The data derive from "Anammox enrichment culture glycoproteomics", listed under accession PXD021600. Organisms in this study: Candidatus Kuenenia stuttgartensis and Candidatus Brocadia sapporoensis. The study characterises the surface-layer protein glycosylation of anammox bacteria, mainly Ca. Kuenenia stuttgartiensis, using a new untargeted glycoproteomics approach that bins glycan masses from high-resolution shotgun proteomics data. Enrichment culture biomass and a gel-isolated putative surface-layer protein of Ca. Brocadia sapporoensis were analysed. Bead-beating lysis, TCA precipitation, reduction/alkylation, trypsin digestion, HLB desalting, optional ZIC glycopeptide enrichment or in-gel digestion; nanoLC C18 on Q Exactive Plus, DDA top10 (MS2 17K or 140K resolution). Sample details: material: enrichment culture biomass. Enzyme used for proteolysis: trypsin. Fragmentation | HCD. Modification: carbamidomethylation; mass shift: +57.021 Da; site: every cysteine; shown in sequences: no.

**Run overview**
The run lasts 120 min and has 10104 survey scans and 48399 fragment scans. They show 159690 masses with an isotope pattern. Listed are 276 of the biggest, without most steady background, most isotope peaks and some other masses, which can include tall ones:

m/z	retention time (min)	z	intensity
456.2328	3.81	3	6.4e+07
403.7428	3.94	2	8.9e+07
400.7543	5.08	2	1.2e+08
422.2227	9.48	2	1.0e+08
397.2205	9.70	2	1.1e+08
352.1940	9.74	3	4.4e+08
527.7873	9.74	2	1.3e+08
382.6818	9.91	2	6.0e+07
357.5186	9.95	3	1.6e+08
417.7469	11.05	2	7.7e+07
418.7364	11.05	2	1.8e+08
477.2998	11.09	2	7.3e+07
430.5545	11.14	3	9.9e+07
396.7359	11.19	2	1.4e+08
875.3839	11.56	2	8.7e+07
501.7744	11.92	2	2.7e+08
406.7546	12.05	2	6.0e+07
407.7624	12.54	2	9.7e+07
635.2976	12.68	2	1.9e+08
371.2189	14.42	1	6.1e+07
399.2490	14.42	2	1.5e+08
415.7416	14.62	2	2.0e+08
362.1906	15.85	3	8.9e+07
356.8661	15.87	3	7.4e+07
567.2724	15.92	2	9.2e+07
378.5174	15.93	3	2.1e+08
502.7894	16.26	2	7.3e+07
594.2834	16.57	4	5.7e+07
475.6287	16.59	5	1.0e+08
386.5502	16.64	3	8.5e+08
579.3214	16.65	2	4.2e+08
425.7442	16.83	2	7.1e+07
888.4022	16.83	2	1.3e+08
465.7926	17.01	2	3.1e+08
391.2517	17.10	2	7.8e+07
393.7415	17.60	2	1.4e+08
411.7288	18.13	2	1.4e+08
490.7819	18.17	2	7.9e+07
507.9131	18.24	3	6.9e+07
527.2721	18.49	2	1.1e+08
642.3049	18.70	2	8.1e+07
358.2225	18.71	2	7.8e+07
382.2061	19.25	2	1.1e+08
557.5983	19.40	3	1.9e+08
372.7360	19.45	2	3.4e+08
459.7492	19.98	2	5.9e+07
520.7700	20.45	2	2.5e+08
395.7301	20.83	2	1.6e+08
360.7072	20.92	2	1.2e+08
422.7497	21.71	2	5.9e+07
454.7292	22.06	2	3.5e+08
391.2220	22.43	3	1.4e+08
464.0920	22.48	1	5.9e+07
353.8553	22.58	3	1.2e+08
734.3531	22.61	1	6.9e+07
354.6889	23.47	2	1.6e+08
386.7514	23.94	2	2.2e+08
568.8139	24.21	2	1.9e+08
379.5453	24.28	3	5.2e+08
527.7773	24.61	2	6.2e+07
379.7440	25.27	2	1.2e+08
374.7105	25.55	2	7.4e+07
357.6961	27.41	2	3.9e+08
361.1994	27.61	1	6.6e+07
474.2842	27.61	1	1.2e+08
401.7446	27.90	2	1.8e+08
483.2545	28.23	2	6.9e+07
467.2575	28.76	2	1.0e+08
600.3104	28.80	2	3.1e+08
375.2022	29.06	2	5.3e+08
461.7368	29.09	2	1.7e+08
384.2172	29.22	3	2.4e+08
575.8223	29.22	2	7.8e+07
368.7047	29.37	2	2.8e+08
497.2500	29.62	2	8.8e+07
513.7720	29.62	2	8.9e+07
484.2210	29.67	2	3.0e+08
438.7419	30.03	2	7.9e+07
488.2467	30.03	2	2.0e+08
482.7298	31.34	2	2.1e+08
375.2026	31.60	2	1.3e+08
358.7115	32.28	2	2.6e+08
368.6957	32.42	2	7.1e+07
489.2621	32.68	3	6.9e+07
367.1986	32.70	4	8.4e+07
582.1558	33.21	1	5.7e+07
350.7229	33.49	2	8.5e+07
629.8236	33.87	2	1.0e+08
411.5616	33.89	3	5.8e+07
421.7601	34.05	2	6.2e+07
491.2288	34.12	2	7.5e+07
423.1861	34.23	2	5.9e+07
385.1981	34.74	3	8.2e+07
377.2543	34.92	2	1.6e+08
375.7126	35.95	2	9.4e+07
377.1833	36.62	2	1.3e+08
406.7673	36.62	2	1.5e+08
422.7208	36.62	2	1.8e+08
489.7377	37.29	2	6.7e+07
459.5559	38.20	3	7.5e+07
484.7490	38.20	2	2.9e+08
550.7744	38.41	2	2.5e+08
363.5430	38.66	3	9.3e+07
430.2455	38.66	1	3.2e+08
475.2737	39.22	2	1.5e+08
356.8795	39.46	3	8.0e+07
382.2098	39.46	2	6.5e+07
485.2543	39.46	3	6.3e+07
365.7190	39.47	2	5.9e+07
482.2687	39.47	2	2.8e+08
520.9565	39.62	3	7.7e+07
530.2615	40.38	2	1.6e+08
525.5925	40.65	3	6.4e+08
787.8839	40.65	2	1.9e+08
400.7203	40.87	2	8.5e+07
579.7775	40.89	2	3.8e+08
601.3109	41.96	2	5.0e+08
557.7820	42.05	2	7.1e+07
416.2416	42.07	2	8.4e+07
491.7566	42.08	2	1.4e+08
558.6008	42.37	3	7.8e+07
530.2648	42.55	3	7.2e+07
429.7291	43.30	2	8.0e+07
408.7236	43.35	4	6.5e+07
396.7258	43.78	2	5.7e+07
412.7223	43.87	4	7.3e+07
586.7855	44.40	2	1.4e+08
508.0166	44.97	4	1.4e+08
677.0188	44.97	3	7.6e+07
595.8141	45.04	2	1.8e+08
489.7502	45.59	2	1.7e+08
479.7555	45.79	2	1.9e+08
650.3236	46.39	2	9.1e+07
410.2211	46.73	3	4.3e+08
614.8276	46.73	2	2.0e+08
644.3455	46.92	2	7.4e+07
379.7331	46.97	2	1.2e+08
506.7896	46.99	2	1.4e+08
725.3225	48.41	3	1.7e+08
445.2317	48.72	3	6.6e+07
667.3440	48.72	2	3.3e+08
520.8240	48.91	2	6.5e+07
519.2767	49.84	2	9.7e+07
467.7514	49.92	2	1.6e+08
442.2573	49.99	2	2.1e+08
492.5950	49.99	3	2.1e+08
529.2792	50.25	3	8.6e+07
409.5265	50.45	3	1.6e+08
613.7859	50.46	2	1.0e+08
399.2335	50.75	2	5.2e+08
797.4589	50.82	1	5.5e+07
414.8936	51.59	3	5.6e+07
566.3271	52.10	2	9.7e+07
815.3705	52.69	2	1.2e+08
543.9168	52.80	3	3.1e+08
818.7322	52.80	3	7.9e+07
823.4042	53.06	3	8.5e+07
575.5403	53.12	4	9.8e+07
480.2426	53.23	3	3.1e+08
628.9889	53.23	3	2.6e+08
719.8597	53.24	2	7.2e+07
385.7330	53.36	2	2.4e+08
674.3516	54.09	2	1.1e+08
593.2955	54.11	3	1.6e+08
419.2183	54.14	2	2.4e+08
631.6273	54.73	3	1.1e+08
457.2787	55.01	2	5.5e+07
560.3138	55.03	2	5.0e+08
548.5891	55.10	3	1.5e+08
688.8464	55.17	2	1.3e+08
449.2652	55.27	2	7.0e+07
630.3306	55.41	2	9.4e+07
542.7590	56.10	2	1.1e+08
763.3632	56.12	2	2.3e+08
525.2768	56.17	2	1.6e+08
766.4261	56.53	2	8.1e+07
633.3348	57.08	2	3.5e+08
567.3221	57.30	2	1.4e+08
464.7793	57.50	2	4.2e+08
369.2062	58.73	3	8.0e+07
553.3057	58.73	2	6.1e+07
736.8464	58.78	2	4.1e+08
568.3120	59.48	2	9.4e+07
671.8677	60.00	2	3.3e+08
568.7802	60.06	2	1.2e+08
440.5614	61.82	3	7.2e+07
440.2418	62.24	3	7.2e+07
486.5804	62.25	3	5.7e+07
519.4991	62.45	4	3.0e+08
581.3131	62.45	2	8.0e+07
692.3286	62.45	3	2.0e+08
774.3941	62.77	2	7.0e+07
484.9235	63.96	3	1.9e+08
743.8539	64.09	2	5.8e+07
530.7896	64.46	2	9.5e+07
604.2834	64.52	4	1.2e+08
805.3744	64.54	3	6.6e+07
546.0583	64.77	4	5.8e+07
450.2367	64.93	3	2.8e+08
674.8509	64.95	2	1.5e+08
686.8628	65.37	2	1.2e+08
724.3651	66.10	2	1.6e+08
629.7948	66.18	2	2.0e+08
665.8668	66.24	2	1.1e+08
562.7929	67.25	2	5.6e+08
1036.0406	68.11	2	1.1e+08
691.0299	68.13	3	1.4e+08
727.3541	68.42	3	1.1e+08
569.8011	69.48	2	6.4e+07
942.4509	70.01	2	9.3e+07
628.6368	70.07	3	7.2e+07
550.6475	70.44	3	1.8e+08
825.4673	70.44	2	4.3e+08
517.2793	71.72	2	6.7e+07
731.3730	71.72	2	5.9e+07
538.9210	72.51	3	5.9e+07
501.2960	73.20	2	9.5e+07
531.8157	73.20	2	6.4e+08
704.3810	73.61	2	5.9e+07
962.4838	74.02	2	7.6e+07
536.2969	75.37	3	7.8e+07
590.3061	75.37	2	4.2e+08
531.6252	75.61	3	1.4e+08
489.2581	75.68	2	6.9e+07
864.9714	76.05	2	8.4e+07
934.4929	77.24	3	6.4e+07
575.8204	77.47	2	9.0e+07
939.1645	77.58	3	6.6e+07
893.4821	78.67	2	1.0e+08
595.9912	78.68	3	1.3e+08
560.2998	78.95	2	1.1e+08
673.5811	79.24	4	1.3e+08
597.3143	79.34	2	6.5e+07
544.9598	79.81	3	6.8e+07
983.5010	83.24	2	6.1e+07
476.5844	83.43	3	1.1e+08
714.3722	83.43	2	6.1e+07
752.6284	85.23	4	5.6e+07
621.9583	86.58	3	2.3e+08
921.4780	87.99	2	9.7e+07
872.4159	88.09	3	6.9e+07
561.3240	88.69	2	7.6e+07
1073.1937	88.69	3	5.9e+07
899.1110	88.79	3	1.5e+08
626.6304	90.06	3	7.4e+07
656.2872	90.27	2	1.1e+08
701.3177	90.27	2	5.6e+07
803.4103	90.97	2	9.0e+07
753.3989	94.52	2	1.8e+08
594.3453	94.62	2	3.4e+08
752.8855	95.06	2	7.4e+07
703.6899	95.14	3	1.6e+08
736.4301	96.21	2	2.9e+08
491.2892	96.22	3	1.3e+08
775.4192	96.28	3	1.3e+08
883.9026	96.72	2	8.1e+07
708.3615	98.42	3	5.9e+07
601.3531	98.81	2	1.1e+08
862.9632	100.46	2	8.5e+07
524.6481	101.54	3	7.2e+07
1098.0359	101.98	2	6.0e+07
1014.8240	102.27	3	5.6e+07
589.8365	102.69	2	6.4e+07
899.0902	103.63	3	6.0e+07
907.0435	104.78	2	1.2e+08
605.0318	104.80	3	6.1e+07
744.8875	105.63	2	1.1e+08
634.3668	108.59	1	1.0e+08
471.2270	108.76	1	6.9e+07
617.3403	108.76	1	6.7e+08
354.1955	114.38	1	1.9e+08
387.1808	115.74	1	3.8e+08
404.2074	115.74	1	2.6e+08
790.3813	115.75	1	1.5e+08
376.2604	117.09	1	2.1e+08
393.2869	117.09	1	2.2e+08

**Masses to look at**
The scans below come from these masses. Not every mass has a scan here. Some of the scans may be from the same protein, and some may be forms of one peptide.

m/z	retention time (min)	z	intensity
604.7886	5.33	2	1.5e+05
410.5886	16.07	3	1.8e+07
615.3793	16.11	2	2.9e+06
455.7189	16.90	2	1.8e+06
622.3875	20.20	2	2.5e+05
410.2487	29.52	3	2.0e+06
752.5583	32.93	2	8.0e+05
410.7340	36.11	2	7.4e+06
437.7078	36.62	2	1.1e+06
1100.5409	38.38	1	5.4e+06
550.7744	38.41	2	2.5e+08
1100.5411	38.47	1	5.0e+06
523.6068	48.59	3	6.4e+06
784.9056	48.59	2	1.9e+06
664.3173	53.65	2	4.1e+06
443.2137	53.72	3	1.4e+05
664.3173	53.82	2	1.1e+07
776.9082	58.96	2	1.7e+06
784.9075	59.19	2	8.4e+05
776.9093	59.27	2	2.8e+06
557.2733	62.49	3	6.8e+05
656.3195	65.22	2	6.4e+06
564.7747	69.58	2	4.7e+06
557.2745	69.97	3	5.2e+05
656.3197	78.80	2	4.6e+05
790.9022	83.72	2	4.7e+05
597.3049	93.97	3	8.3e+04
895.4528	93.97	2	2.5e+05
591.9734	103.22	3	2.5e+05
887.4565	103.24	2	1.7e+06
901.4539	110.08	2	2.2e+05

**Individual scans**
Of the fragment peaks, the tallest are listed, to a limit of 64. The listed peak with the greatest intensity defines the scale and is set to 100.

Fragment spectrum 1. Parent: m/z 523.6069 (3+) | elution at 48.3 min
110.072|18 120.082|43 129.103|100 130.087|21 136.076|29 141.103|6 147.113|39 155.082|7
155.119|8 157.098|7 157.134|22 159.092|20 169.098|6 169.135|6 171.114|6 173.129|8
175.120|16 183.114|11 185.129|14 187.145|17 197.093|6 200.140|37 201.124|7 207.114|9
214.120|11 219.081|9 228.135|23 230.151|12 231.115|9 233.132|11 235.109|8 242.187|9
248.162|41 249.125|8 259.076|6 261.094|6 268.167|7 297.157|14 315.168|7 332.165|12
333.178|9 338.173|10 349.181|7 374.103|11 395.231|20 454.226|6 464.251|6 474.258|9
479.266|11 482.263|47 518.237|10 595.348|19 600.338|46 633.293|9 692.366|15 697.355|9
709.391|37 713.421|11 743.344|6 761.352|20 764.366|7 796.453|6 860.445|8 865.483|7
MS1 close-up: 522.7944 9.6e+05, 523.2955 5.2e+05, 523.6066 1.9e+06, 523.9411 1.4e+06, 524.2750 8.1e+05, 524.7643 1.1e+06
Fragment matches: y1 (147.113), y2 (248.162), y3 (395.231), y4 (482.263), y5 (595.348), y6 (709.391), y8 (865.483), b2 (242.187), b5 (633.293), b7 (761.352), y1-H2O (129.103), y1-NH3 (130.087), y2-H2O (230.151), y4-H2O (464.251), y6-NH3 (692.366), b7-CH4SO (697.355), b7-H2O (743.344), int AGV (228.135), int NLS-H2O (297.157), int NLS (315.168), imm. F (120.082)
Proposed peptide: LKEM(ox)DAGVNLSFTK
Assignment confidence: confident, 99%
Source protein: Hydroxylamine oxidoreductase (hao, Q1PX48, Kuenenia stuttgartiensis)

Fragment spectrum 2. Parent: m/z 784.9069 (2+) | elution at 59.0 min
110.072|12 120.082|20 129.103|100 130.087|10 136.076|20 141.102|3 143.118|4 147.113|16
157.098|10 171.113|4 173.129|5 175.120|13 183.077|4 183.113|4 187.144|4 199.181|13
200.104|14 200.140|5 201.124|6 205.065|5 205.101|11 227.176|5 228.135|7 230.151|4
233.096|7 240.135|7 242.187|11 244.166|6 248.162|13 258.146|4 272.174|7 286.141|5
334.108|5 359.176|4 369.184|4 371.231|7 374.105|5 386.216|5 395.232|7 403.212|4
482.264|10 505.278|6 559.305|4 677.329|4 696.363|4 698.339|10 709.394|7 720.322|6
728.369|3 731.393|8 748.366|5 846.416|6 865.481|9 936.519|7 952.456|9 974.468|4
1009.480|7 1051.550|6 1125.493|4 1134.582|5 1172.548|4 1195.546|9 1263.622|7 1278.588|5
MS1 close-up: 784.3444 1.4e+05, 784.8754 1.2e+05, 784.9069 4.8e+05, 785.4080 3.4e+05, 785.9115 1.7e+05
Same neutral mass as scan 1, in a different charge state, but 11 min later. The peaks in common include that scan's b2, y1, y2, y3, y4, y6 and y8.
Fragment matches: y1 (147.113), y2 (248.162), y3 (395.232), y4 (482.264), y6 (709.394), y8 (865.481), y9 (936.519), y10 (1051.550), y13++ (728.369), b2 (242.187), b3 (371.231), b9 (974.468), y1-H2O (129.103), y1-NH3 (130.087), y2-H2O (230.151), y11-CH4SO (1134.582), y12-CH4SO (1263.622), y13-CH4SO++ (696.363), int AGV (228.135), int M(ox)DA (334.108), imm. F (120.082)
Proposed peptide: LKEM(ox)DAGVNLSFTK
Assignment confidence: confident, 99%
Source protein: Hydroxylamine oxidoreductase (hao, Q1PX48, Kuenenia stuttgartiensis)

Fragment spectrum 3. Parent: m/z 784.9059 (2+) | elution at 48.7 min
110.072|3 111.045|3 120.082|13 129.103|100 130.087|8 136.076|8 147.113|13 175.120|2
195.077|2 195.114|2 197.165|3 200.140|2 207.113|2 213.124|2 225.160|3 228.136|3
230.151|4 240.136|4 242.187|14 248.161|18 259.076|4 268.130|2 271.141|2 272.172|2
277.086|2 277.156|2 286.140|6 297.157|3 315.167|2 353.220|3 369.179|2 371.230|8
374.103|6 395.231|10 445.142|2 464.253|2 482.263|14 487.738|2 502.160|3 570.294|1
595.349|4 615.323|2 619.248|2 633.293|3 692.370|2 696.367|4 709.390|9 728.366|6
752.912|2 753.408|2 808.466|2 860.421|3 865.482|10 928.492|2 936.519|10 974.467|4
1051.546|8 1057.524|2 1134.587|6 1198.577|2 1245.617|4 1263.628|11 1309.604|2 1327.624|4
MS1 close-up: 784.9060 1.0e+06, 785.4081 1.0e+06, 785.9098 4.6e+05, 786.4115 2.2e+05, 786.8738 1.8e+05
The same neutral mass as scan 1, in a different charge state and at about the same time. Recurring here: scan 1's b5, y1, y2, y3, y4, y5, y6 and y8.
Fragment matches: y1 (147.113), y2 (248.161), y3 (395.231), y4 (482.263), y5 (595.349), y6 (709.390), y7 (808.466), y8 (865.482), y9 (936.519), y10 (1051.546), y11 (1198.577), y12 (1327.624), y13++ (728.366), b2 (242.187), b3 (371.230), b5 (633.293), b8 (860.421), b9 (974.467), b9++ (487.738), y1-H2O (129.103), y1-NH3 (130.087), y2-H2O (230.151), y4-H2O (464.253), y6-NH3 (692.370), y11-CH4SO (1134.587), y12-CH4SO (1263.628), y12-H2O (1309.604), y13-CH4SO++ (696.367), b2-NH3 (225.160), b3-H2O (353.220), parent-CH4SO++ (752.912), int NL-CO (200.140), int NL (228.136), int EM(ox)-H2O (259.076), int GVN (271.141), int EM(ox) (277.086), int NLS-H2O (297.157), int NLS (315.167), imm. F (120.082), parent-CH4SO++ 13C (753.408)
Proposed peptide: LKEM(ox)DAGVNLSFTK
Assignment confidence: confident, 99%
Source protein: Hydroxylamine oxidoreductase (hao, Q1PX48, Kuenenia stuttgartiensis)

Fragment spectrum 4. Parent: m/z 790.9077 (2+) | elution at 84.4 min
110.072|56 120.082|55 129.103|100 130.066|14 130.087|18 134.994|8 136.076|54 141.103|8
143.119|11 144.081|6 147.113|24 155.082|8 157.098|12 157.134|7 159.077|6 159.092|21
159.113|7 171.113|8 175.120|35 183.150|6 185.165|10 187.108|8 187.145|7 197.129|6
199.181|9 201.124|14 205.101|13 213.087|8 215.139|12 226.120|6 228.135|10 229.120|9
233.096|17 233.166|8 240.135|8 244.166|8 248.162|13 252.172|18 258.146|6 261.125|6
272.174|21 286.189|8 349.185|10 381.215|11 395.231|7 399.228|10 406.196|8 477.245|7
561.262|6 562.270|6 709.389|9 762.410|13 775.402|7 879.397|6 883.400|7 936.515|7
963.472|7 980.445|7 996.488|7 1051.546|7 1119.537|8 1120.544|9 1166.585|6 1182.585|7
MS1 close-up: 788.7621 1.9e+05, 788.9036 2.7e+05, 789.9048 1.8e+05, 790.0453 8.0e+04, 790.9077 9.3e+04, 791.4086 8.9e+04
Relative to scan 2, this peptide measures about 12.00 Da heavier. The peaks in common include scan 2's y1, y2, y3, y6, y9 and y10.
Fragment matches: y1 (147.113), y2 (248.162), y3 (395.231), y6 (709.389), y9 (936.515), y10 (1051.546), y11 (1182.585), b3 (399.228), y1-H2O (129.103), y1-NH3 (130.087), b2-H2O (252.172), b3-H2O (381.215), int AGV (228.135), imm. F (120.082)
Proposed peptide: (fo)-LKEMDAGVNLSFTK
Assignment confidence: probable, 90%
Source protein: Hydroxylamine oxidoreductase (hao, Q1PX48, Kuenenia stuttgartiensis)

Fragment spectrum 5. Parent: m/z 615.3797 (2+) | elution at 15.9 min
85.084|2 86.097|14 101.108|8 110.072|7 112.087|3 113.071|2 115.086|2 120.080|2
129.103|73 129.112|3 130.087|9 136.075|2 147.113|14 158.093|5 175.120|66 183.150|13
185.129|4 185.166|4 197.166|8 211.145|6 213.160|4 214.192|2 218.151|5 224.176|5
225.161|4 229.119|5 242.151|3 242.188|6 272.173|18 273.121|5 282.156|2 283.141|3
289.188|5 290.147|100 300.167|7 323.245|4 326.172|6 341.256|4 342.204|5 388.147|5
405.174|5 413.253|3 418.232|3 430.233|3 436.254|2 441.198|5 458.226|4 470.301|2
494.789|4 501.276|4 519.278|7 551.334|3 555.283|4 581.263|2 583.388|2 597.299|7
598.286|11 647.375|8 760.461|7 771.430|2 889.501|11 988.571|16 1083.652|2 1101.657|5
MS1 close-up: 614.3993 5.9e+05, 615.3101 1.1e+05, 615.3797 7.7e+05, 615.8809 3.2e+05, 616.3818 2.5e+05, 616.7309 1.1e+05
Fragment matches: y1 (147.113), y2 (218.151), y3 (289.188), y4 (418.232), y5 (519.278), y6 (647.375), y7 (760.461), y8 (889.501), y9 (988.571), y9++ (494.789), y10 (1101.657), y10++ (551.334), b2 (242.188), b3 (341.256), b4 (470.301), b5 (583.388), b10 (1083.652), y1-H2O (129.103), y1-NH3 (130.087), y8-H2O++ (436.254), b2-H2O (224.176), b2-NH3 (225.161), b3-H2O (323.245), a1 (101.108), a2 (214.192), int LVE (342.204), int KTEA (430.233), imm. L/I (86.097)
Proposed peptide: KLVEIKTEAAK
Assignment confidence: confident, 99%
Source protein: Hydroxylamine oxidoreductase (hao, Q1PX48, Kuenenia stuttgartiensis)

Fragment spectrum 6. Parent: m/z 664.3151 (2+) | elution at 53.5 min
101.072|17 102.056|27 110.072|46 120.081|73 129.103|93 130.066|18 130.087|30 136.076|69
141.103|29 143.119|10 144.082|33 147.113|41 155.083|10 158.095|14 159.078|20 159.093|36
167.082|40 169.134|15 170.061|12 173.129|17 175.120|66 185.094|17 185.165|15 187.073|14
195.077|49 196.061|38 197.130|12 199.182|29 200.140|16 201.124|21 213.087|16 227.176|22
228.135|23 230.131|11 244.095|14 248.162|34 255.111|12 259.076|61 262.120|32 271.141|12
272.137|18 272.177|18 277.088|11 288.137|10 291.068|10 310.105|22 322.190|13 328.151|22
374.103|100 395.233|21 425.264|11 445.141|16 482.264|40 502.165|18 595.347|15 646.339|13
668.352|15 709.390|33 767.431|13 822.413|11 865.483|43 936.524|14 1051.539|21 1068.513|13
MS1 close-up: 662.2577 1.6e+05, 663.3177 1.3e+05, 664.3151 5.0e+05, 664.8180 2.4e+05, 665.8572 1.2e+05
Relative to scan 3, this peptide measures about 241.18 Da lighter. Recurring here: scan 3's y2, y3, y4, y5, y6, y8, y9 and y10.
Fragment matches: y1 (147.113), y2 (248.162), y3 (395.233), y4 (482.264), y5 (595.347), y6 (709.390), y8 (865.483), y9 (936.524), y10 (1051.539), b2 (277.088), y1-H2O (129.103), y1-NH3 (130.087), b2-CH4SO (213.087), b2-H2O (259.076), b3-H2O (374.103), b4-H2O (445.141), b5-H2O (502.165), a1 (102.056), int AGV (228.135), int DAG (244.095), int GVN (271.141), imm. F (120.081)
Proposed peptide: EM(ox)DAGVNLSFTK
Assignment confidence: confident, 99%
Source protein: Hydroxylamine oxidoreductase (hao, Q1PX48, Kuenenia stuttgartiensis)

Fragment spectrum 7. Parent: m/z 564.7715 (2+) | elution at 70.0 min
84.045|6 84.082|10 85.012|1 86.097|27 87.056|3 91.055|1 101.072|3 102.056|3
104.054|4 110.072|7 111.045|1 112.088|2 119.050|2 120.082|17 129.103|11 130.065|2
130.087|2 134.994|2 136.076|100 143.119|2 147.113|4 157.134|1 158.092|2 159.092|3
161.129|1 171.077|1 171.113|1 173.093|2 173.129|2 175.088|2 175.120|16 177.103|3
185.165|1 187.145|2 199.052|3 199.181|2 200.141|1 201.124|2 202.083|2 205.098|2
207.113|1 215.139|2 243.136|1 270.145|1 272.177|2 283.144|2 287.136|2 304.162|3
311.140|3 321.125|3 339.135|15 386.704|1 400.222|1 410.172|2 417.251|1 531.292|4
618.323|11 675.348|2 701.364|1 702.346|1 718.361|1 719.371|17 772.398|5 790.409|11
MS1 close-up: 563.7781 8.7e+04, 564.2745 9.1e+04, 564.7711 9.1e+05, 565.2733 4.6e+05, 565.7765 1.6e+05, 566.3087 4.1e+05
Fragment matches: y1 (175.120), y2 (304.162), y3 (417.251), y4 (531.292), y5 (618.323), y6 (719.371), y7 (790.409), b2 (339.135), b3 (410.172), y1-NH3 (158.092), y2-NH3 (287.136), y3-NH3 (400.222), y6-H2O (701.364), y6-NH3 (702.346), y7-H2O (772.398), y7-H2O++ (386.704), b2-H2O (321.125), a2 (311.140), int AT (173.093), int SN (202.083), int LE-CO (215.139), int LE (243.136), imm. E-H2O (84.045), imm. L/I (86.097), imm. N (87.056), imm. E (102.056), imm. R-NH3 (112.088), imm. F (120.082), imm. Y (136.076)
Proposed peptide: (fo)-FYATSNLER
Assignment confidence: likely, 80%
Source protein: Hydroxylamine oxidoreductase (hao, Q1PX48, Kuenenia stuttgartiensis), if the peptide is right

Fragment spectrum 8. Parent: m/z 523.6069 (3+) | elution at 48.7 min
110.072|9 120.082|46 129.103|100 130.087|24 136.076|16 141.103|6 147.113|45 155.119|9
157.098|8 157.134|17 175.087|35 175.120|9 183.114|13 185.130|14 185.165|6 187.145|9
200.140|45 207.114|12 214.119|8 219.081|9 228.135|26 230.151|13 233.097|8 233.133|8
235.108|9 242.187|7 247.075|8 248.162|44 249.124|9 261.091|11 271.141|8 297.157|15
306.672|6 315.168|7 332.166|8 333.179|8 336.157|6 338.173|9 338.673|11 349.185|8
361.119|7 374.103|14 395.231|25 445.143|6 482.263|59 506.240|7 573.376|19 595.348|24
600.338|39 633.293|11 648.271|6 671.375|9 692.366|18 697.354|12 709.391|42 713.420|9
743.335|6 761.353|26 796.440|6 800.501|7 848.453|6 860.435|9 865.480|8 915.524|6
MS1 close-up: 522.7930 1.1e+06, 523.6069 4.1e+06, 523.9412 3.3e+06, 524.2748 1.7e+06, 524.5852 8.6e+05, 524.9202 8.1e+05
The same precursor as scan 1 and at about the same time. The peaks in common include scan 1's b7, y1, y2, y3, y4, y5, y6 and y8.
Fragment matches: y1 (147.113), y2 (248.162), y3 (395.231), y4 (482.263), y5 (595.348), y6 (709.391), y8 (865.480), b2 (242.187), b5 (633.293), b7 (761.353), y1-H2O (129.103), y1-NH3 (130.087), y2-H2O (230.151), y6-NH3 (692.366), y8-NH3 (848.453), b7-CH4SO (697.354), b7-H2O (743.335), int AGV (228.135), int GVN (271.141), int NLS-H2O (297.157), int NLS (315.168), int SFT (336.157), imm. F (120.082)
Proposed peptide: LKEM(ox)DAGVNLSFTK
Assignment confidence: confident, 99%
Source protein: Hydroxylamine oxidoreductase (hao, Q1PX48, Kuenenia stuttgartiensis)

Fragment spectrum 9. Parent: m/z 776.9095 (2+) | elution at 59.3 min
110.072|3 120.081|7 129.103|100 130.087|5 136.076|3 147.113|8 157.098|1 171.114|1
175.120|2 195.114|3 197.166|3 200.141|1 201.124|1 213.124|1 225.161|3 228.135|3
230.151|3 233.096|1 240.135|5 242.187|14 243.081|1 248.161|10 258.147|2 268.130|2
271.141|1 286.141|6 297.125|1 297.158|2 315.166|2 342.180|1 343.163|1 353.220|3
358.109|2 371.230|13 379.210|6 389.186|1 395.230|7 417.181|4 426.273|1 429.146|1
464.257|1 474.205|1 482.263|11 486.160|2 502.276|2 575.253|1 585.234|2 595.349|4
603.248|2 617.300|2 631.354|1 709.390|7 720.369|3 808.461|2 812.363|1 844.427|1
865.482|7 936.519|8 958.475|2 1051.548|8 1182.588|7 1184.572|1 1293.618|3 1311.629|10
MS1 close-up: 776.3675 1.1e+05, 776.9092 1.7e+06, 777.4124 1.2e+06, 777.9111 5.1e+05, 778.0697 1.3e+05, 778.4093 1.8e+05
Compared with scan 3, this peptide measures about 15.99 Da lighter. Shared peaks include scan 3's y3, y4, y5, y6, y7, y8, y9 and y10. Shifted by that mass: scan 3's b5 to 617.300, b8 to 844.427, b9 to 958.475, y11 to 1182.588, y12 to 1311.629.
Fragment matches: y1 (147.113), y2 (248.161), y3 (395.230), y4 (482.263), y5 (595.349), y6 (709.390), y7 (808.461), y8 (865.482), y9 (936.519), y10 (1051.548), y11 (1182.588), y12 (1311.629), y13++ (720.369), b2 (242.187), b3 (371.230), b4 (502.276), b5 (617.300), b8 (844.427), b9 (958.475), y1-H2O (129.103), y1-NH3 (130.087), y2-H2O (230.151), y4-H2O (464.257), y12-H2O (1293.618), b2-NH3 (225.161), b3-H2O (353.220), int GV (157.098), int NL-CO (200.141), int LS (201.124), int NL (228.135), int KE-H2O (240.135), int KE (258.147), int GVN (271.141), int NLS-H2O (297.158), int NLS (315.166), int AGVN (342.180), int DAGV (343.163), int KEM (389.186), imm. F (120.081)
Proposed peptide: LKEMDAGVNLSFTK
Assignment confidence: confident, 99%
Source protein: Hydroxylamine oxidoreductase (hao, Q1PX48, Kuenenia stuttgartiensis)

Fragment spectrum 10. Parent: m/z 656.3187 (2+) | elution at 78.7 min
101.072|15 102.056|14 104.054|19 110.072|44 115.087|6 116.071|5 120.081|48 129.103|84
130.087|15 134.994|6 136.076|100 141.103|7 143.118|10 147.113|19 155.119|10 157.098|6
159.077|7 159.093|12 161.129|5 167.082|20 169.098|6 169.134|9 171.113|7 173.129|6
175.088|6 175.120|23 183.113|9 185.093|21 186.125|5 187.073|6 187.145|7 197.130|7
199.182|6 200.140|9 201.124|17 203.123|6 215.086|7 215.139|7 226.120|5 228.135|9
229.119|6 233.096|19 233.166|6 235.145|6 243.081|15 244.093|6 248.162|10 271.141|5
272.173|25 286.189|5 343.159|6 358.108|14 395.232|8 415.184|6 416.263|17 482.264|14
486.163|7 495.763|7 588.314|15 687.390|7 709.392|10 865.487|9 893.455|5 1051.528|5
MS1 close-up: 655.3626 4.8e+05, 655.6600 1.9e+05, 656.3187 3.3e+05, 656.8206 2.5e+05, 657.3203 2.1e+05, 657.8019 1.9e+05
Compared with scan 6, this peptide measures about 15.99 Da lighter. Shared peaks include scan 6's y1, y2, y3, y4, y6, y8 and y10.
Fragment matches: y1 (147.113), y2 (248.162), y3 (395.232), y4 (482.264), y6 (709.392), y8 (865.487), y10 (1051.528), y1-H2O (129.103), y1-NH3 (130.087), b2-H2O (243.081), b3-H2O (358.108), b5-H2O (486.163), a1 (102.056), a2 (233.096), int AGV (228.135), int DAG (244.093), int GVN (271.141), imm. M (104.054), imm. F (120.081)
Proposed peptide: EMDAGVNLSFTK
Assignment confidence: confident, 99%
Source protein: Hydroxylamine oxidoreductase (hao, Q1PX48, Kuenenia stuttgartiensis)

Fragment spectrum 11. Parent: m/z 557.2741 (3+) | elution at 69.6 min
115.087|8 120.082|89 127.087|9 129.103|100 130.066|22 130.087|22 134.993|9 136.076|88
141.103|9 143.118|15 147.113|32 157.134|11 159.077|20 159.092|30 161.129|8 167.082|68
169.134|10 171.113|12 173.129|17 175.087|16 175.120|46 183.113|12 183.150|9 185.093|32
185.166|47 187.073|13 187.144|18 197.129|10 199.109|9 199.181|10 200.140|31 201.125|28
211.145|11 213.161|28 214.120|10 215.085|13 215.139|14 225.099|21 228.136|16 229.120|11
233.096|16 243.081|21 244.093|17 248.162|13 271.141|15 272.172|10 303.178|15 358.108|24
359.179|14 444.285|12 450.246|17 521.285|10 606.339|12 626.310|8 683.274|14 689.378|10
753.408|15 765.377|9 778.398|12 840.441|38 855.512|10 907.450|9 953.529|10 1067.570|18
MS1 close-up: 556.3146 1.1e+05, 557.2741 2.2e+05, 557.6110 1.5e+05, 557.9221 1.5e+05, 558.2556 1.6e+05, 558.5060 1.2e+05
Fragment matches: y1 (175.120), y4 (606.339), y5 (753.408), y6 (840.441), y7 (953.529), y8 (1067.570), b2-H2O (243.081), b3-H2O (358.108), a2 (233.096), int AGV (228.136), int DAG (244.093), int GVN (271.141), imm. F (120.082), imm. W (159.092)
Proposed peptide: EMDAGVNLSFTKW(ox)R
Assignment confidence: unlikely, 35%
Source protein: Hydroxylamine oxidoreductase (hao, Q1PX48, Kuenenia stuttgartiensis), if the peptide is right

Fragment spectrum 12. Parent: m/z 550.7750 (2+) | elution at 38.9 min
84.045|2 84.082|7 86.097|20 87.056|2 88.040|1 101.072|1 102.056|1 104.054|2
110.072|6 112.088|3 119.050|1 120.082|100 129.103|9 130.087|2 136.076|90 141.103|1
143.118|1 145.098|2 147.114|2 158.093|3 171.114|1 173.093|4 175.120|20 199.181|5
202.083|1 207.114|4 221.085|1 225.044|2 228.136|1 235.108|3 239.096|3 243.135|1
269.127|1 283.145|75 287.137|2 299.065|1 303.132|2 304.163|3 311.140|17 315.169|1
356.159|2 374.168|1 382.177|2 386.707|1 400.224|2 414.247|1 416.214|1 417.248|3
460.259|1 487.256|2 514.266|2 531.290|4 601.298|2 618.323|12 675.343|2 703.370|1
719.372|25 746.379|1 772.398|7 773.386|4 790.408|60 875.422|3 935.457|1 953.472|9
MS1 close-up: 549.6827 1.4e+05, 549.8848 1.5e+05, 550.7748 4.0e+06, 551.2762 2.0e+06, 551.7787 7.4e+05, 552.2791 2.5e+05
Fragment matches: y1 (175.120), y2 (304.163), y3 (417.248), y4 (531.290), y5 (618.323), y6 (719.372), y7 (790.408), y8 (953.472), b2 (311.140), b3 (382.177), y1-NH3 (158.093), y2-NH3 (287.137), y3-NH3 (400.224), y4-NH3 (514.266), y5-NH3 (601.298), y7-H2O (772.398), y7-NH3 (773.386), y7-H2O++ (386.707), y8-H2O (935.457), a2 (283.145), int AT-CO (145.098), int AT (173.093), int SN (202.083), int YA-CO (207.114), int NL (228.136), int YA (235.108), int LE (243.135), int TSN (303.132), int SNL (315.169), int ATSN (374.168), int TSNL (416.214), imm. E-H2O (84.045), imm. L/I (86.097), imm. N (87.056), imm. E (102.056), imm. R-NH3 (112.088), imm. F (120.082), imm. Y (136.076)
Proposed peptide: FYATSNLER
Assignment confidence: confident, 99%
Source protein: Hydroxylamine oxidoreductase (hao, Q1PX48, Kuenenia stuttgartiensis)

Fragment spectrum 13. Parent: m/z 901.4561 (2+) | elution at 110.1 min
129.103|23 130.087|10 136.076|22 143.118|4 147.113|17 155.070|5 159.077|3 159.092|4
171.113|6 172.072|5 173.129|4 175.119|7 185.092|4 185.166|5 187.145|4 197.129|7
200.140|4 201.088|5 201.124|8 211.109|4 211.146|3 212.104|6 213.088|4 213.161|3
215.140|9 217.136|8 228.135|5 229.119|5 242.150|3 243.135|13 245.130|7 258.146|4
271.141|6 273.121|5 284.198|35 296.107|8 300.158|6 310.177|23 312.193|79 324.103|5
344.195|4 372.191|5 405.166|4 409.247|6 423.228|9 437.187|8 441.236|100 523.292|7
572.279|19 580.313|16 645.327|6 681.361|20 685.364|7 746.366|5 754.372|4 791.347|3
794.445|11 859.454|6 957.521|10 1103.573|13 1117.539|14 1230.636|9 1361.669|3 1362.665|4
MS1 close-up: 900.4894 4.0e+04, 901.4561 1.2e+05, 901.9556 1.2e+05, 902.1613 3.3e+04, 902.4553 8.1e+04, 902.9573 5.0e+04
Fragment matches: y1 (147.113), y2 (310.177), y3 (409.247), y4 (523.292), y5 (580.313), y6 (681.361), y7 (794.445), y8 (957.521), y9 (1117.539), y10 (1230.636), y11 (1361.669), b3 (312.193), b4 (441.236), b5 (572.279), b6 (685.364), y1-H2O (129.103), y1-NH3 (130.087), b4-H2O (423.228), a2 (171.113), a3 (284.198), int TG (159.077), int GN (172.072), int LT-CO (187.145), int LT-H2O (197.129), int LT (215.140), int LE (243.135), int GNV (271.141), int TGN (273.121), int CY-CO (296.107), int GLE (300.158), int CY (324.103), int TGNV (372.191), int MIC (405.166), int ICY (437.187), imm. Y (136.076), y11 13C (1362.665)
Proposed peptide: (fo)-LGLEMICYLTGNVYK
Assignment confidence: likely, 75%
Source protein: Hydroxylamine oxidoreductase (hao, Q1PX48, Kuenenia stuttgartiensis), if the peptide is right

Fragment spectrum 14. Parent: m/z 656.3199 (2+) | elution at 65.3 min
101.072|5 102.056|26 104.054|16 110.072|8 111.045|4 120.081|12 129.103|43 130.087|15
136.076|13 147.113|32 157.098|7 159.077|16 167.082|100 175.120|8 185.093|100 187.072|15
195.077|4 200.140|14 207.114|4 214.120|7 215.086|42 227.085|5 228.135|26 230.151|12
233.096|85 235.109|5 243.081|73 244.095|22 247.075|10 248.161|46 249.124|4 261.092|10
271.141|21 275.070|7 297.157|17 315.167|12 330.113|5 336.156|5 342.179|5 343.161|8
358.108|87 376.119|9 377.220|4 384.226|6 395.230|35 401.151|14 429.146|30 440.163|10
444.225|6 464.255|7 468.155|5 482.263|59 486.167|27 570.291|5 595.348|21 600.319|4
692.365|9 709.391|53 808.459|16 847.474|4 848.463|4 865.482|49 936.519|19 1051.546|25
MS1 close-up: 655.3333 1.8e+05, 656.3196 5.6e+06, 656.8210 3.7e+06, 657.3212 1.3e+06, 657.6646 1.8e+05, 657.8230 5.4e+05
Same precursor as scan 10, but 13 min earlier. The peaks in common include that scan's y1, y2, y3, y4, y6, y8 and y10.
Fragment matches: y1 (147.113), y2 (248.161), y3 (395.230), y4 (482.263), y5 (595.348), y6 (709.391), y7 (808.459), y8 (865.482), y9 (936.519), y10 (1051.546), b2 (261.092), b3 (376.119), y1-H2O (129.103), y1-NH3 (130.087), y2-H2O (230.151), y3-H2O (377.220), y4-H2O (464.255), y6-NH3 (692.365), y8-H2O (847.474), y8-NH3 (848.463), b2-H2O (243.081), b3-H2O (358.108), b4-H2O (429.146), b5-H2O (486.167), a1 (102.056), a2 (233.096), int GV (157.098), int DA-CO (159.077), int DA (187.072), int NL-CO (200.140), int SF-CO (207.114), int VN (214.120), int NL (228.135), int SF (235.109), int DAG (244.095), int MD (247.075), int FT (249.124), int GVN (271.141), int NLS-H2O (297.157), int NLS (315.167), int SFT (336.156), int AGVN (342.179), int DAGV (343.161), int GVNL (384.226), imm. M (104.054), imm. F (120.081)
Proposed peptide: EMDAGVNLSFTK
Assignment confidence: confident, 99%
Source protein: Hydroxylamine oxidoreductase (hao, Q1PX48, Kuenenia stuttgartiensis)

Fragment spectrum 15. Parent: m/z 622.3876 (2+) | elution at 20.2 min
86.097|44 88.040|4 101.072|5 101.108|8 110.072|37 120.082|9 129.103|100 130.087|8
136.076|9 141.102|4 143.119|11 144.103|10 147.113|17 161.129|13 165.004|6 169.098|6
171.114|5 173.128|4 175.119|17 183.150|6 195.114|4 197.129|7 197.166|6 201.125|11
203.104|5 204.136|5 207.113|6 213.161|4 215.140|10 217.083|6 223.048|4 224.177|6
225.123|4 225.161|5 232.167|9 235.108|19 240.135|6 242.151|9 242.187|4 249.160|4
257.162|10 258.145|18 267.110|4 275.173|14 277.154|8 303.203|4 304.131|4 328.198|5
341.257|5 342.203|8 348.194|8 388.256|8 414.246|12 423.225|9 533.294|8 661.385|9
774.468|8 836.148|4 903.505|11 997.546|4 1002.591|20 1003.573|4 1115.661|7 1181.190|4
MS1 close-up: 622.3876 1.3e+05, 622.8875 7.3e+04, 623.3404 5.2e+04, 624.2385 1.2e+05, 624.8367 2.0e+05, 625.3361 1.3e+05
Fragment matches: nothing assigned
Proposed peptide: unassigned

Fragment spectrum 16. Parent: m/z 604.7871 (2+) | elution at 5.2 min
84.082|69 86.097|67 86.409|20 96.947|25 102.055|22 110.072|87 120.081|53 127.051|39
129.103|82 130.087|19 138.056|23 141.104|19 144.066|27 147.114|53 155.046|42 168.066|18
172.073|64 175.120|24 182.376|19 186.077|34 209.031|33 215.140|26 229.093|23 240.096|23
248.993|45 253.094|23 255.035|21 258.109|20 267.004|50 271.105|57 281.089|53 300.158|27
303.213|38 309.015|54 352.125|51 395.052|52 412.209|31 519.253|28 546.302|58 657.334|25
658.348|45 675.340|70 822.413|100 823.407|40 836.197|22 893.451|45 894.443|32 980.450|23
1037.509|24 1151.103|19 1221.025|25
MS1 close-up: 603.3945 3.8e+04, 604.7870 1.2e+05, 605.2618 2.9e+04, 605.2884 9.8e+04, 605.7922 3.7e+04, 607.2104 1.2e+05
Fragment matches: y1 (147.114), y2 (303.213), y4 (546.302), y5 (675.340), y6 (822.413), y7 (893.451), y9 (1037.509), y9++ (519.253), b2 (172.073), b3 (229.093), y1-H2O (129.103), y1-NH3 (130.087), y5-H2O (657.334), b2-NH3 (155.046), imm. K-NH3 (84.082), imm. E (102.055), imm. F (120.081)
Proposed peptide: GNGSAFEQDRK
Assignment confidence: confident, 99%
Source protein: Hydroxylamine oxidoreductase (hao, Q1PX48, Kuenenia stuttgartiensis)

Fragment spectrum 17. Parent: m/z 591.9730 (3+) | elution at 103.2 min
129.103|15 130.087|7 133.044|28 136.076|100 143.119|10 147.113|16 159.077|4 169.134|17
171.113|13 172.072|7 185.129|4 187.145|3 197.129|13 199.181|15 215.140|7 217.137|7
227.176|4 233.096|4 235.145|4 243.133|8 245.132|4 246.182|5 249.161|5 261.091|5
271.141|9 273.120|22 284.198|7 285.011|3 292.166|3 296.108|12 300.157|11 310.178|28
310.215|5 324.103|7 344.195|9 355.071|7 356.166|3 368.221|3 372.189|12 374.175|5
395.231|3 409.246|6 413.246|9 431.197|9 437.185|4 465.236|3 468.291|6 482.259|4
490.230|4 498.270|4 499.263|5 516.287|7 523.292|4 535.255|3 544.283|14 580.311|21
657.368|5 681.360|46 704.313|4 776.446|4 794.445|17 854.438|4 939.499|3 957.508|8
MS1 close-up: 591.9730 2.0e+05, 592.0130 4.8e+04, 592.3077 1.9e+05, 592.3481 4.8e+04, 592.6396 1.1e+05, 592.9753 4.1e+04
Fragment matches: y1 (147.113), y2 (310.178), y3 (409.246), y4 (523.292), y5 (580.311), y6 (681.360), y7 (794.445), y8 (957.508), b2 (171.113), b3 (284.198), b4 (413.246), b5 (544.283), b6 (657.368), y1-H2O (129.103), y1-NH3 (130.087), y2-H2O (292.166), y8-H2O (939.499), b4-H2O (395.231), a2 (143.119), a5 (516.287), int TG (159.077), int GN (172.072), int LT-CO (187.145), int LT-H2O (197.129), int LT (215.140), int MI-CO (217.137), int EM-CO (233.096), int LE (243.133), int MI (245.132), int EM (261.091), int GNV (271.141), int TGN (273.120), int CY-CO (296.108), int GLE (300.157), int CY (324.103), int LEM-H2O (356.166), int TGNV (372.189), int LEM (374.175), int GLEM (431.197), int ICY (437.185), imm. C(cam) (133.044), imm. Y (136.076)
Proposed peptide: LGLEMICYLTGNVYK
Assignment confidence: confident, 99%
Source protein: Hydroxylamine oxidoreductase (hao, Q1PX48, Kuenenia stuttgartiensis)

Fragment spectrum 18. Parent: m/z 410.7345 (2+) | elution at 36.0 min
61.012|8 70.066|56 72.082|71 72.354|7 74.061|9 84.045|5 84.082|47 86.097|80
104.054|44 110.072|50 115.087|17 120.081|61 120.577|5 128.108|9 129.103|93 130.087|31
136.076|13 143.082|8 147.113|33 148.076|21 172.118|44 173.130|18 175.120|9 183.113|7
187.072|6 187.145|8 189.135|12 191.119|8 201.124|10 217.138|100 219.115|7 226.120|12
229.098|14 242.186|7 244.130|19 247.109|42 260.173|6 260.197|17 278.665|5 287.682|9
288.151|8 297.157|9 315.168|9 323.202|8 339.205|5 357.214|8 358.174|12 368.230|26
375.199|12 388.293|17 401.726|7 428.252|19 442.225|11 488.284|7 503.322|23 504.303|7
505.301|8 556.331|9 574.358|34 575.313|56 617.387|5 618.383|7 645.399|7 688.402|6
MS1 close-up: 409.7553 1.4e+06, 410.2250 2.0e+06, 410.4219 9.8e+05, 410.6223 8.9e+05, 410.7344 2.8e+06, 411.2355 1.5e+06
Fragment matches: y1 (147.113), y2 (260.197), y3 (388.293), y4 (503.322), y5 (574.358), y5++ (287.682), y6 (645.399), y6++ (323.202), b2 (247.109), y1-H2O (129.103), y1-NH3 (130.087), y2-H2O (242.186), b2-H2O (229.098), a1 (148.076), a2 (219.115), parent-H2O++ (401.726), int ADK (315.168), int DKL (357.214), int ADKL (428.252), imm. K-NH3 (84.082), imm. L/I (86.097), imm. F (120.081)
Proposed peptide: (fo)-FAADKLK
Assignment confidence: probable, 85%
Source protein: Hydroxylamine oxidoreductase (hao, Q1PX48, Kuenenia stuttgartiensis)

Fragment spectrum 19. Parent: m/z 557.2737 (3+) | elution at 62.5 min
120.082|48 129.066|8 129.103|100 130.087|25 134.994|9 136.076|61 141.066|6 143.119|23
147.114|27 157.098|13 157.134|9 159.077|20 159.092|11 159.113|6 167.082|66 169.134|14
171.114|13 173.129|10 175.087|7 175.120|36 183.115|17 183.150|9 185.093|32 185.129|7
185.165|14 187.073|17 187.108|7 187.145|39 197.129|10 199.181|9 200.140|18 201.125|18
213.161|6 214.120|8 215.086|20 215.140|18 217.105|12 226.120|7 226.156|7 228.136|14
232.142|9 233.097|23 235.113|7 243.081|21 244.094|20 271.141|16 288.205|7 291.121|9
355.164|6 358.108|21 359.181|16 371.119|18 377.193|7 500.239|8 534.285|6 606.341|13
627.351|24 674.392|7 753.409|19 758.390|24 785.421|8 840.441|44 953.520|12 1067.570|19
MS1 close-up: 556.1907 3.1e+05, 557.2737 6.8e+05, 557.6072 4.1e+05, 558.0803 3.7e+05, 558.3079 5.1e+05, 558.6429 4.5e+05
Relative to scan 14, the neutral mass is about 358.17 Da heavier. Moved by the same mass: that scan's y2 to 606.341 (y4 here), y3 to 753.409 (y5 here), y4 to 840.441 (y6 here), y5 to 953.520 (y7 here), y6 to 1067.570 (y8 here).
Fragment matches: y1 (175.120), y2 (377.193), y4 (606.341), y5 (753.409), y6 (840.441), y7 (953.520), y8 (1067.570), y8++ (534.285), y2-H2O (359.181), b2-H2O (243.081), b3-H2O (358.108), a2 (233.097), int AGV (228.136), int DAG (244.094), int GVN (271.141), imm. F (120.082), imm. W (159.092)
Proposed peptide: EMDAGVNLSFTKW(ox)R
Assignment confidence: probable, 90%
Source protein: Hydroxylamine oxidoreductase (hao, Q1PX48, Kuenenia stuttgartiensis)

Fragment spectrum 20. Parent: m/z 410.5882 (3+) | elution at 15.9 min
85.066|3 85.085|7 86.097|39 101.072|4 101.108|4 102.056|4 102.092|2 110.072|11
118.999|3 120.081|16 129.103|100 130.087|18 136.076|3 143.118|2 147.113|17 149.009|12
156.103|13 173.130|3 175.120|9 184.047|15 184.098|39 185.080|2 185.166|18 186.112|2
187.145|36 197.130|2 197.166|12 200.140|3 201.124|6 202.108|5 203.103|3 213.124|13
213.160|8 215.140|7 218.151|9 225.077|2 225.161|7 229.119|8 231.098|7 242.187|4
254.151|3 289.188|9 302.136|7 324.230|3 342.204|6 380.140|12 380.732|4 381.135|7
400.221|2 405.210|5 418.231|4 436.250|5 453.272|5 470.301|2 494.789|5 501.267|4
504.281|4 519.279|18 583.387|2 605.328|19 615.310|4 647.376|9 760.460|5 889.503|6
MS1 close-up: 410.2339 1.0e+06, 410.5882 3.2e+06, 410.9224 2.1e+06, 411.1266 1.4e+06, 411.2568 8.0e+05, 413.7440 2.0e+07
Same neutral mass as scan 5, at another charge and at about the same time. Recurring here: scan 5's y2, y3, y4, y5, y6, y7, y8 and y9++.
Fragment matches: y1 (147.113), y2 (218.151), y3 (289.188), y4 (418.231), y5 (519.279), y6 (647.376), y7 (760.460), y7++ (380.732), y8 (889.503), y9++ (494.789), b2 (242.187), b4 (470.301), b5 (583.387), y1-H2O (129.103), y1-NH3 (130.087), y2-H2O (200.140), y2-NH3 (201.124), y4-H2O (400.221), y5-H2O (501.267), y8-H2O++ (436.250), b2-NH3 (225.161), b3-NH3 (324.230), b4-NH3 (453.272), a1 (101.108), int TEA (302.136), int LVE (342.204), imm. L/I (86.097), imm. E (102.056)
Proposed peptide: KLVEIKTEAAK
Assignment confidence: confident, 99%
Source protein: Hydroxylamine oxidoreductase (hao, Q1PX48, Kuenenia stuttgartiensis)

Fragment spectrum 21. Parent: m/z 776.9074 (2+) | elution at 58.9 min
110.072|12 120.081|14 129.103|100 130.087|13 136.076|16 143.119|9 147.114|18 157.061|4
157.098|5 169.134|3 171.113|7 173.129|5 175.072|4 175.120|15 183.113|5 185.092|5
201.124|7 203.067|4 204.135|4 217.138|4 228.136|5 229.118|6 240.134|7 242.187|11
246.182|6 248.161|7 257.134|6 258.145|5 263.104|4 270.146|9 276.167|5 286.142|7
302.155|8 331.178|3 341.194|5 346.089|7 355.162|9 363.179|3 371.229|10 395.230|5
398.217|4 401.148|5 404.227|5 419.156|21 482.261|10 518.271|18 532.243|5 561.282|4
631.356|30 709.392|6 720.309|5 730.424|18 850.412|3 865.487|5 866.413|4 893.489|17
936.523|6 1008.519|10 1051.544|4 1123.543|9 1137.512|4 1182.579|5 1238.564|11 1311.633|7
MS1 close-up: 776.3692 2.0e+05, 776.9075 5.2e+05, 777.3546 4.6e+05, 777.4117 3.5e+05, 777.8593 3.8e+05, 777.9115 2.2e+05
The same precursor as scan 9 and at about the same time. Recurring here: scan 9's y3, y4, y6, y8, y9, y10, y11 and y12.
Fragment matches: y1 (147.114), y2 (248.161), y3 (395.230), y4 (482.261), y6 (709.392), y8 (865.487), y9 (936.523), y10 (1051.544), y11 (1182.579), y12 (1311.633), b2 (242.187), b3 (371.229), y1-H2O (129.103), y1-NH3 (130.087), int AGV (228.136), imm. F (120.081)
Proposed peptide: LKEMDAGVNLSFTK
Assignment confidence: confident, 99%
Source protein: Hydroxylamine oxidoreductase (hao, Q1PX48, Kuenenia stuttgartiensis)

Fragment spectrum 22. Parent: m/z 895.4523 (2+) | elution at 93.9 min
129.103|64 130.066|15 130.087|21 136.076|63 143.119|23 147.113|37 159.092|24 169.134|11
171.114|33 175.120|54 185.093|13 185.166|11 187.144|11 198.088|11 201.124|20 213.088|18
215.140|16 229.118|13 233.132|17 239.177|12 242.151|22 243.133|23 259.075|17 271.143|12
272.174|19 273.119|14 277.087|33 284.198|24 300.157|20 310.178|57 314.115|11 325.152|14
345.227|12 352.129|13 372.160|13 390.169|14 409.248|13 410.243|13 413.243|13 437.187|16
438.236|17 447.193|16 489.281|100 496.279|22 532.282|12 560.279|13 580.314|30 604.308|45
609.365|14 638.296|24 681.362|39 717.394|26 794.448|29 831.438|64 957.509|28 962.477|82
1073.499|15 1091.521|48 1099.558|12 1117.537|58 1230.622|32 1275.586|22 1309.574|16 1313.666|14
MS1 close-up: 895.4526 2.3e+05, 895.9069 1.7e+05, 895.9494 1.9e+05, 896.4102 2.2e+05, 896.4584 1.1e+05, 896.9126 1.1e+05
Against scan 17, this peptide measures about 15.99 Da heavier. Recurring here: that scan's b4, y1, y2, y3, y5, y6, y7 and y8. Shifted by that mass: scan 17's b5 to 560.279.
Fragment matches: y1 (147.113), y2 (310.178), y3 (409.248), y5 (580.314), y6 (681.362), y7 (794.448), y8 (957.509), y9 (1117.537), y10 (1230.622), b2 (171.114), b3 (284.198), b4 (413.243), b5 (560.279), y1-H2O (129.103), y1-NH3 (130.087), y11-CH4SO (1313.666), b5-CH4SO (496.279), b6-CH4SO (609.365), b9-H2O (1091.521), a2 (143.119), a5 (532.282), int GNV (271.143), int TGN (273.119), int GLE (300.157), int LEM(ox)-H2O (372.160), int LEM(ox) (390.169), int ICY (437.187), int GLEM(ox) (447.193), imm. Y (136.076)
Proposed peptide: LGLEM(ox)ICYLTGNVYK
Assignment confidence: confident, 99%
Source protein: Hydroxylamine oxidoreductase (hao, Q1PX48, Kuenenia stuttgartiensis)

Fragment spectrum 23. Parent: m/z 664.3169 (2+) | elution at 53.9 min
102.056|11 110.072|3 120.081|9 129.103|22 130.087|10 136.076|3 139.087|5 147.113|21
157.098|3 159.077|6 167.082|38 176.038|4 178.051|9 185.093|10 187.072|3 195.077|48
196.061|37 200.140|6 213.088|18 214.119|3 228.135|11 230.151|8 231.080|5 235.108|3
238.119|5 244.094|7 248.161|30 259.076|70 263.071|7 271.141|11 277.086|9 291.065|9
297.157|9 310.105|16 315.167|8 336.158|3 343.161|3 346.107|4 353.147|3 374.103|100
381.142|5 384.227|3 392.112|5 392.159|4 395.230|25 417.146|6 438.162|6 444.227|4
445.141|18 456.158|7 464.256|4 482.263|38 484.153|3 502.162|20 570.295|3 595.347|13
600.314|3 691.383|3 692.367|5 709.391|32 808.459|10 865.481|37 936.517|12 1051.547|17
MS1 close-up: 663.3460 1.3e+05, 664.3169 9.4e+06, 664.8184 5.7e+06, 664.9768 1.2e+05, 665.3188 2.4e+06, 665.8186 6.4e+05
The same precursor as scan 6 and at about the same time. Shared peaks include that scan's y2, y3, y4, y5, y6, y8, y9 and y10.
Fragment matches: y1 (147.113), y2 (248.161), y3 (395.230), y4 (482.263), y5 (595.347), y6 (709.391), y7 (808.459), y8 (865.481), y9 (936.517), y10 (1051.547), b2 (277.086), b3 (392.112), y1-H2O (129.103), y1-NH3 (130.087), y2-H2O (230.151), y4-H2O (464.256), y6-H2O (691.383), y6-NH3 (692.367), b2-CH4SO (213.088), b2-H2O (259.076), b3-H2O (374.103), b4-H2O (445.141), b5-H2O (502.162), a1 (102.056), int GV (157.098), int DA-CO (159.077), int DA (187.072), int NL-CO (200.140), int VN (214.119), int NL (228.135), int SF (235.108), int DAG (244.094), int M(ox)D (263.071), int GVN (271.141), int NLS-H2O (297.157), int NLS (315.167), int SFT (336.158), int DAGV (343.161), int GVNL (384.227), imm. F (120.081)
Proposed peptide: EM(ox)DAGVNLSFTK
Assignment confidence: confident, 99%
Source protein: Hydroxylamine oxidoreductase (hao, Q1PX48, Kuenenia stuttgartiensis)

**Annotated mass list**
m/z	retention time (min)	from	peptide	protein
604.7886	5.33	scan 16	GNGSAFEQDRK	hao
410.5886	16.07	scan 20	KLVEIKTEAAK	hao
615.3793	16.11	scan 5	KLVEIKTEAAK	hao
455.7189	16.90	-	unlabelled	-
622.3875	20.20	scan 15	unlabelled	-
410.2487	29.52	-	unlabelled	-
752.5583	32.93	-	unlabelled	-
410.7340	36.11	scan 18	(fo)-FAADKLK	hao
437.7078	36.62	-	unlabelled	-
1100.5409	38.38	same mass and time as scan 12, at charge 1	FYATSNLER	hao
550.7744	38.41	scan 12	FYATSNLER	hao
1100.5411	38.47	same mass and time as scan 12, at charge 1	FYATSNLER	hao
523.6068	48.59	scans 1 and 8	LKEM(ox)DAGVNLSFTK	hao
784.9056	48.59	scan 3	LKEM(ox)DAGVNLSFTK	hao
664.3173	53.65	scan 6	EM(ox)DAGVNLSFTK	hao
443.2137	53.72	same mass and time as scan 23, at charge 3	EM(ox)DAGVNLSFTK	hao
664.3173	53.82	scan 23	EM(ox)DAGVNLSFTK	hao
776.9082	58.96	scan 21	LKEMDAGVNLSFTK	hao
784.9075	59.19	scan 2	LKEM(ox)DAGVNLSFTK	hao
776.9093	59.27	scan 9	LKEMDAGVNLSFTK	hao
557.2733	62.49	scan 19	EMDAGVNLSFTKW(ox)R	hao
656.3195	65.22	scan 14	EMDAGVNLSFTK	hao
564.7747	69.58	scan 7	(fo)-FYATSNLER (uncertain)	hao, if the peptide is right
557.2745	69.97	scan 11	EMDAGVNLSFTKW(ox)R (only a guess)	hao, if the peptide is right
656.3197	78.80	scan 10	EMDAGVNLSFTK	hao
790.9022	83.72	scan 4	(fo)-LKEMDAGVNLSFTK	hao
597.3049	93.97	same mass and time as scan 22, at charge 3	LGLEM(ox)ICYLTGNVYK	hao
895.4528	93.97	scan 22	LGLEM(ox)ICYLTGNVYK	hao
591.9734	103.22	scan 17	LGLEMICYLTGNVYK	hao
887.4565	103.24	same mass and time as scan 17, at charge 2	LGLEMICYLTGNVYK	hao
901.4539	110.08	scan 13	(fo)-LGLEMICYLTGNVYK (uncertain)	hao, if the peptide is right

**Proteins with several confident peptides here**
- Scans 1, 2, 3, 4, 5, 6, 8, 9, 10, 12, 14, 16, 17, 18, 19, 20, 21, 22 and 23: 8 peptides of Hydroxylamine oxidoreductase (hao, Q1PX48, Kuenenia stuttgartiensis). These scans cover residues 354-374, 416-439 and 452-472 of its 536 residues. Scans 7, 11 and 13 may belong here too.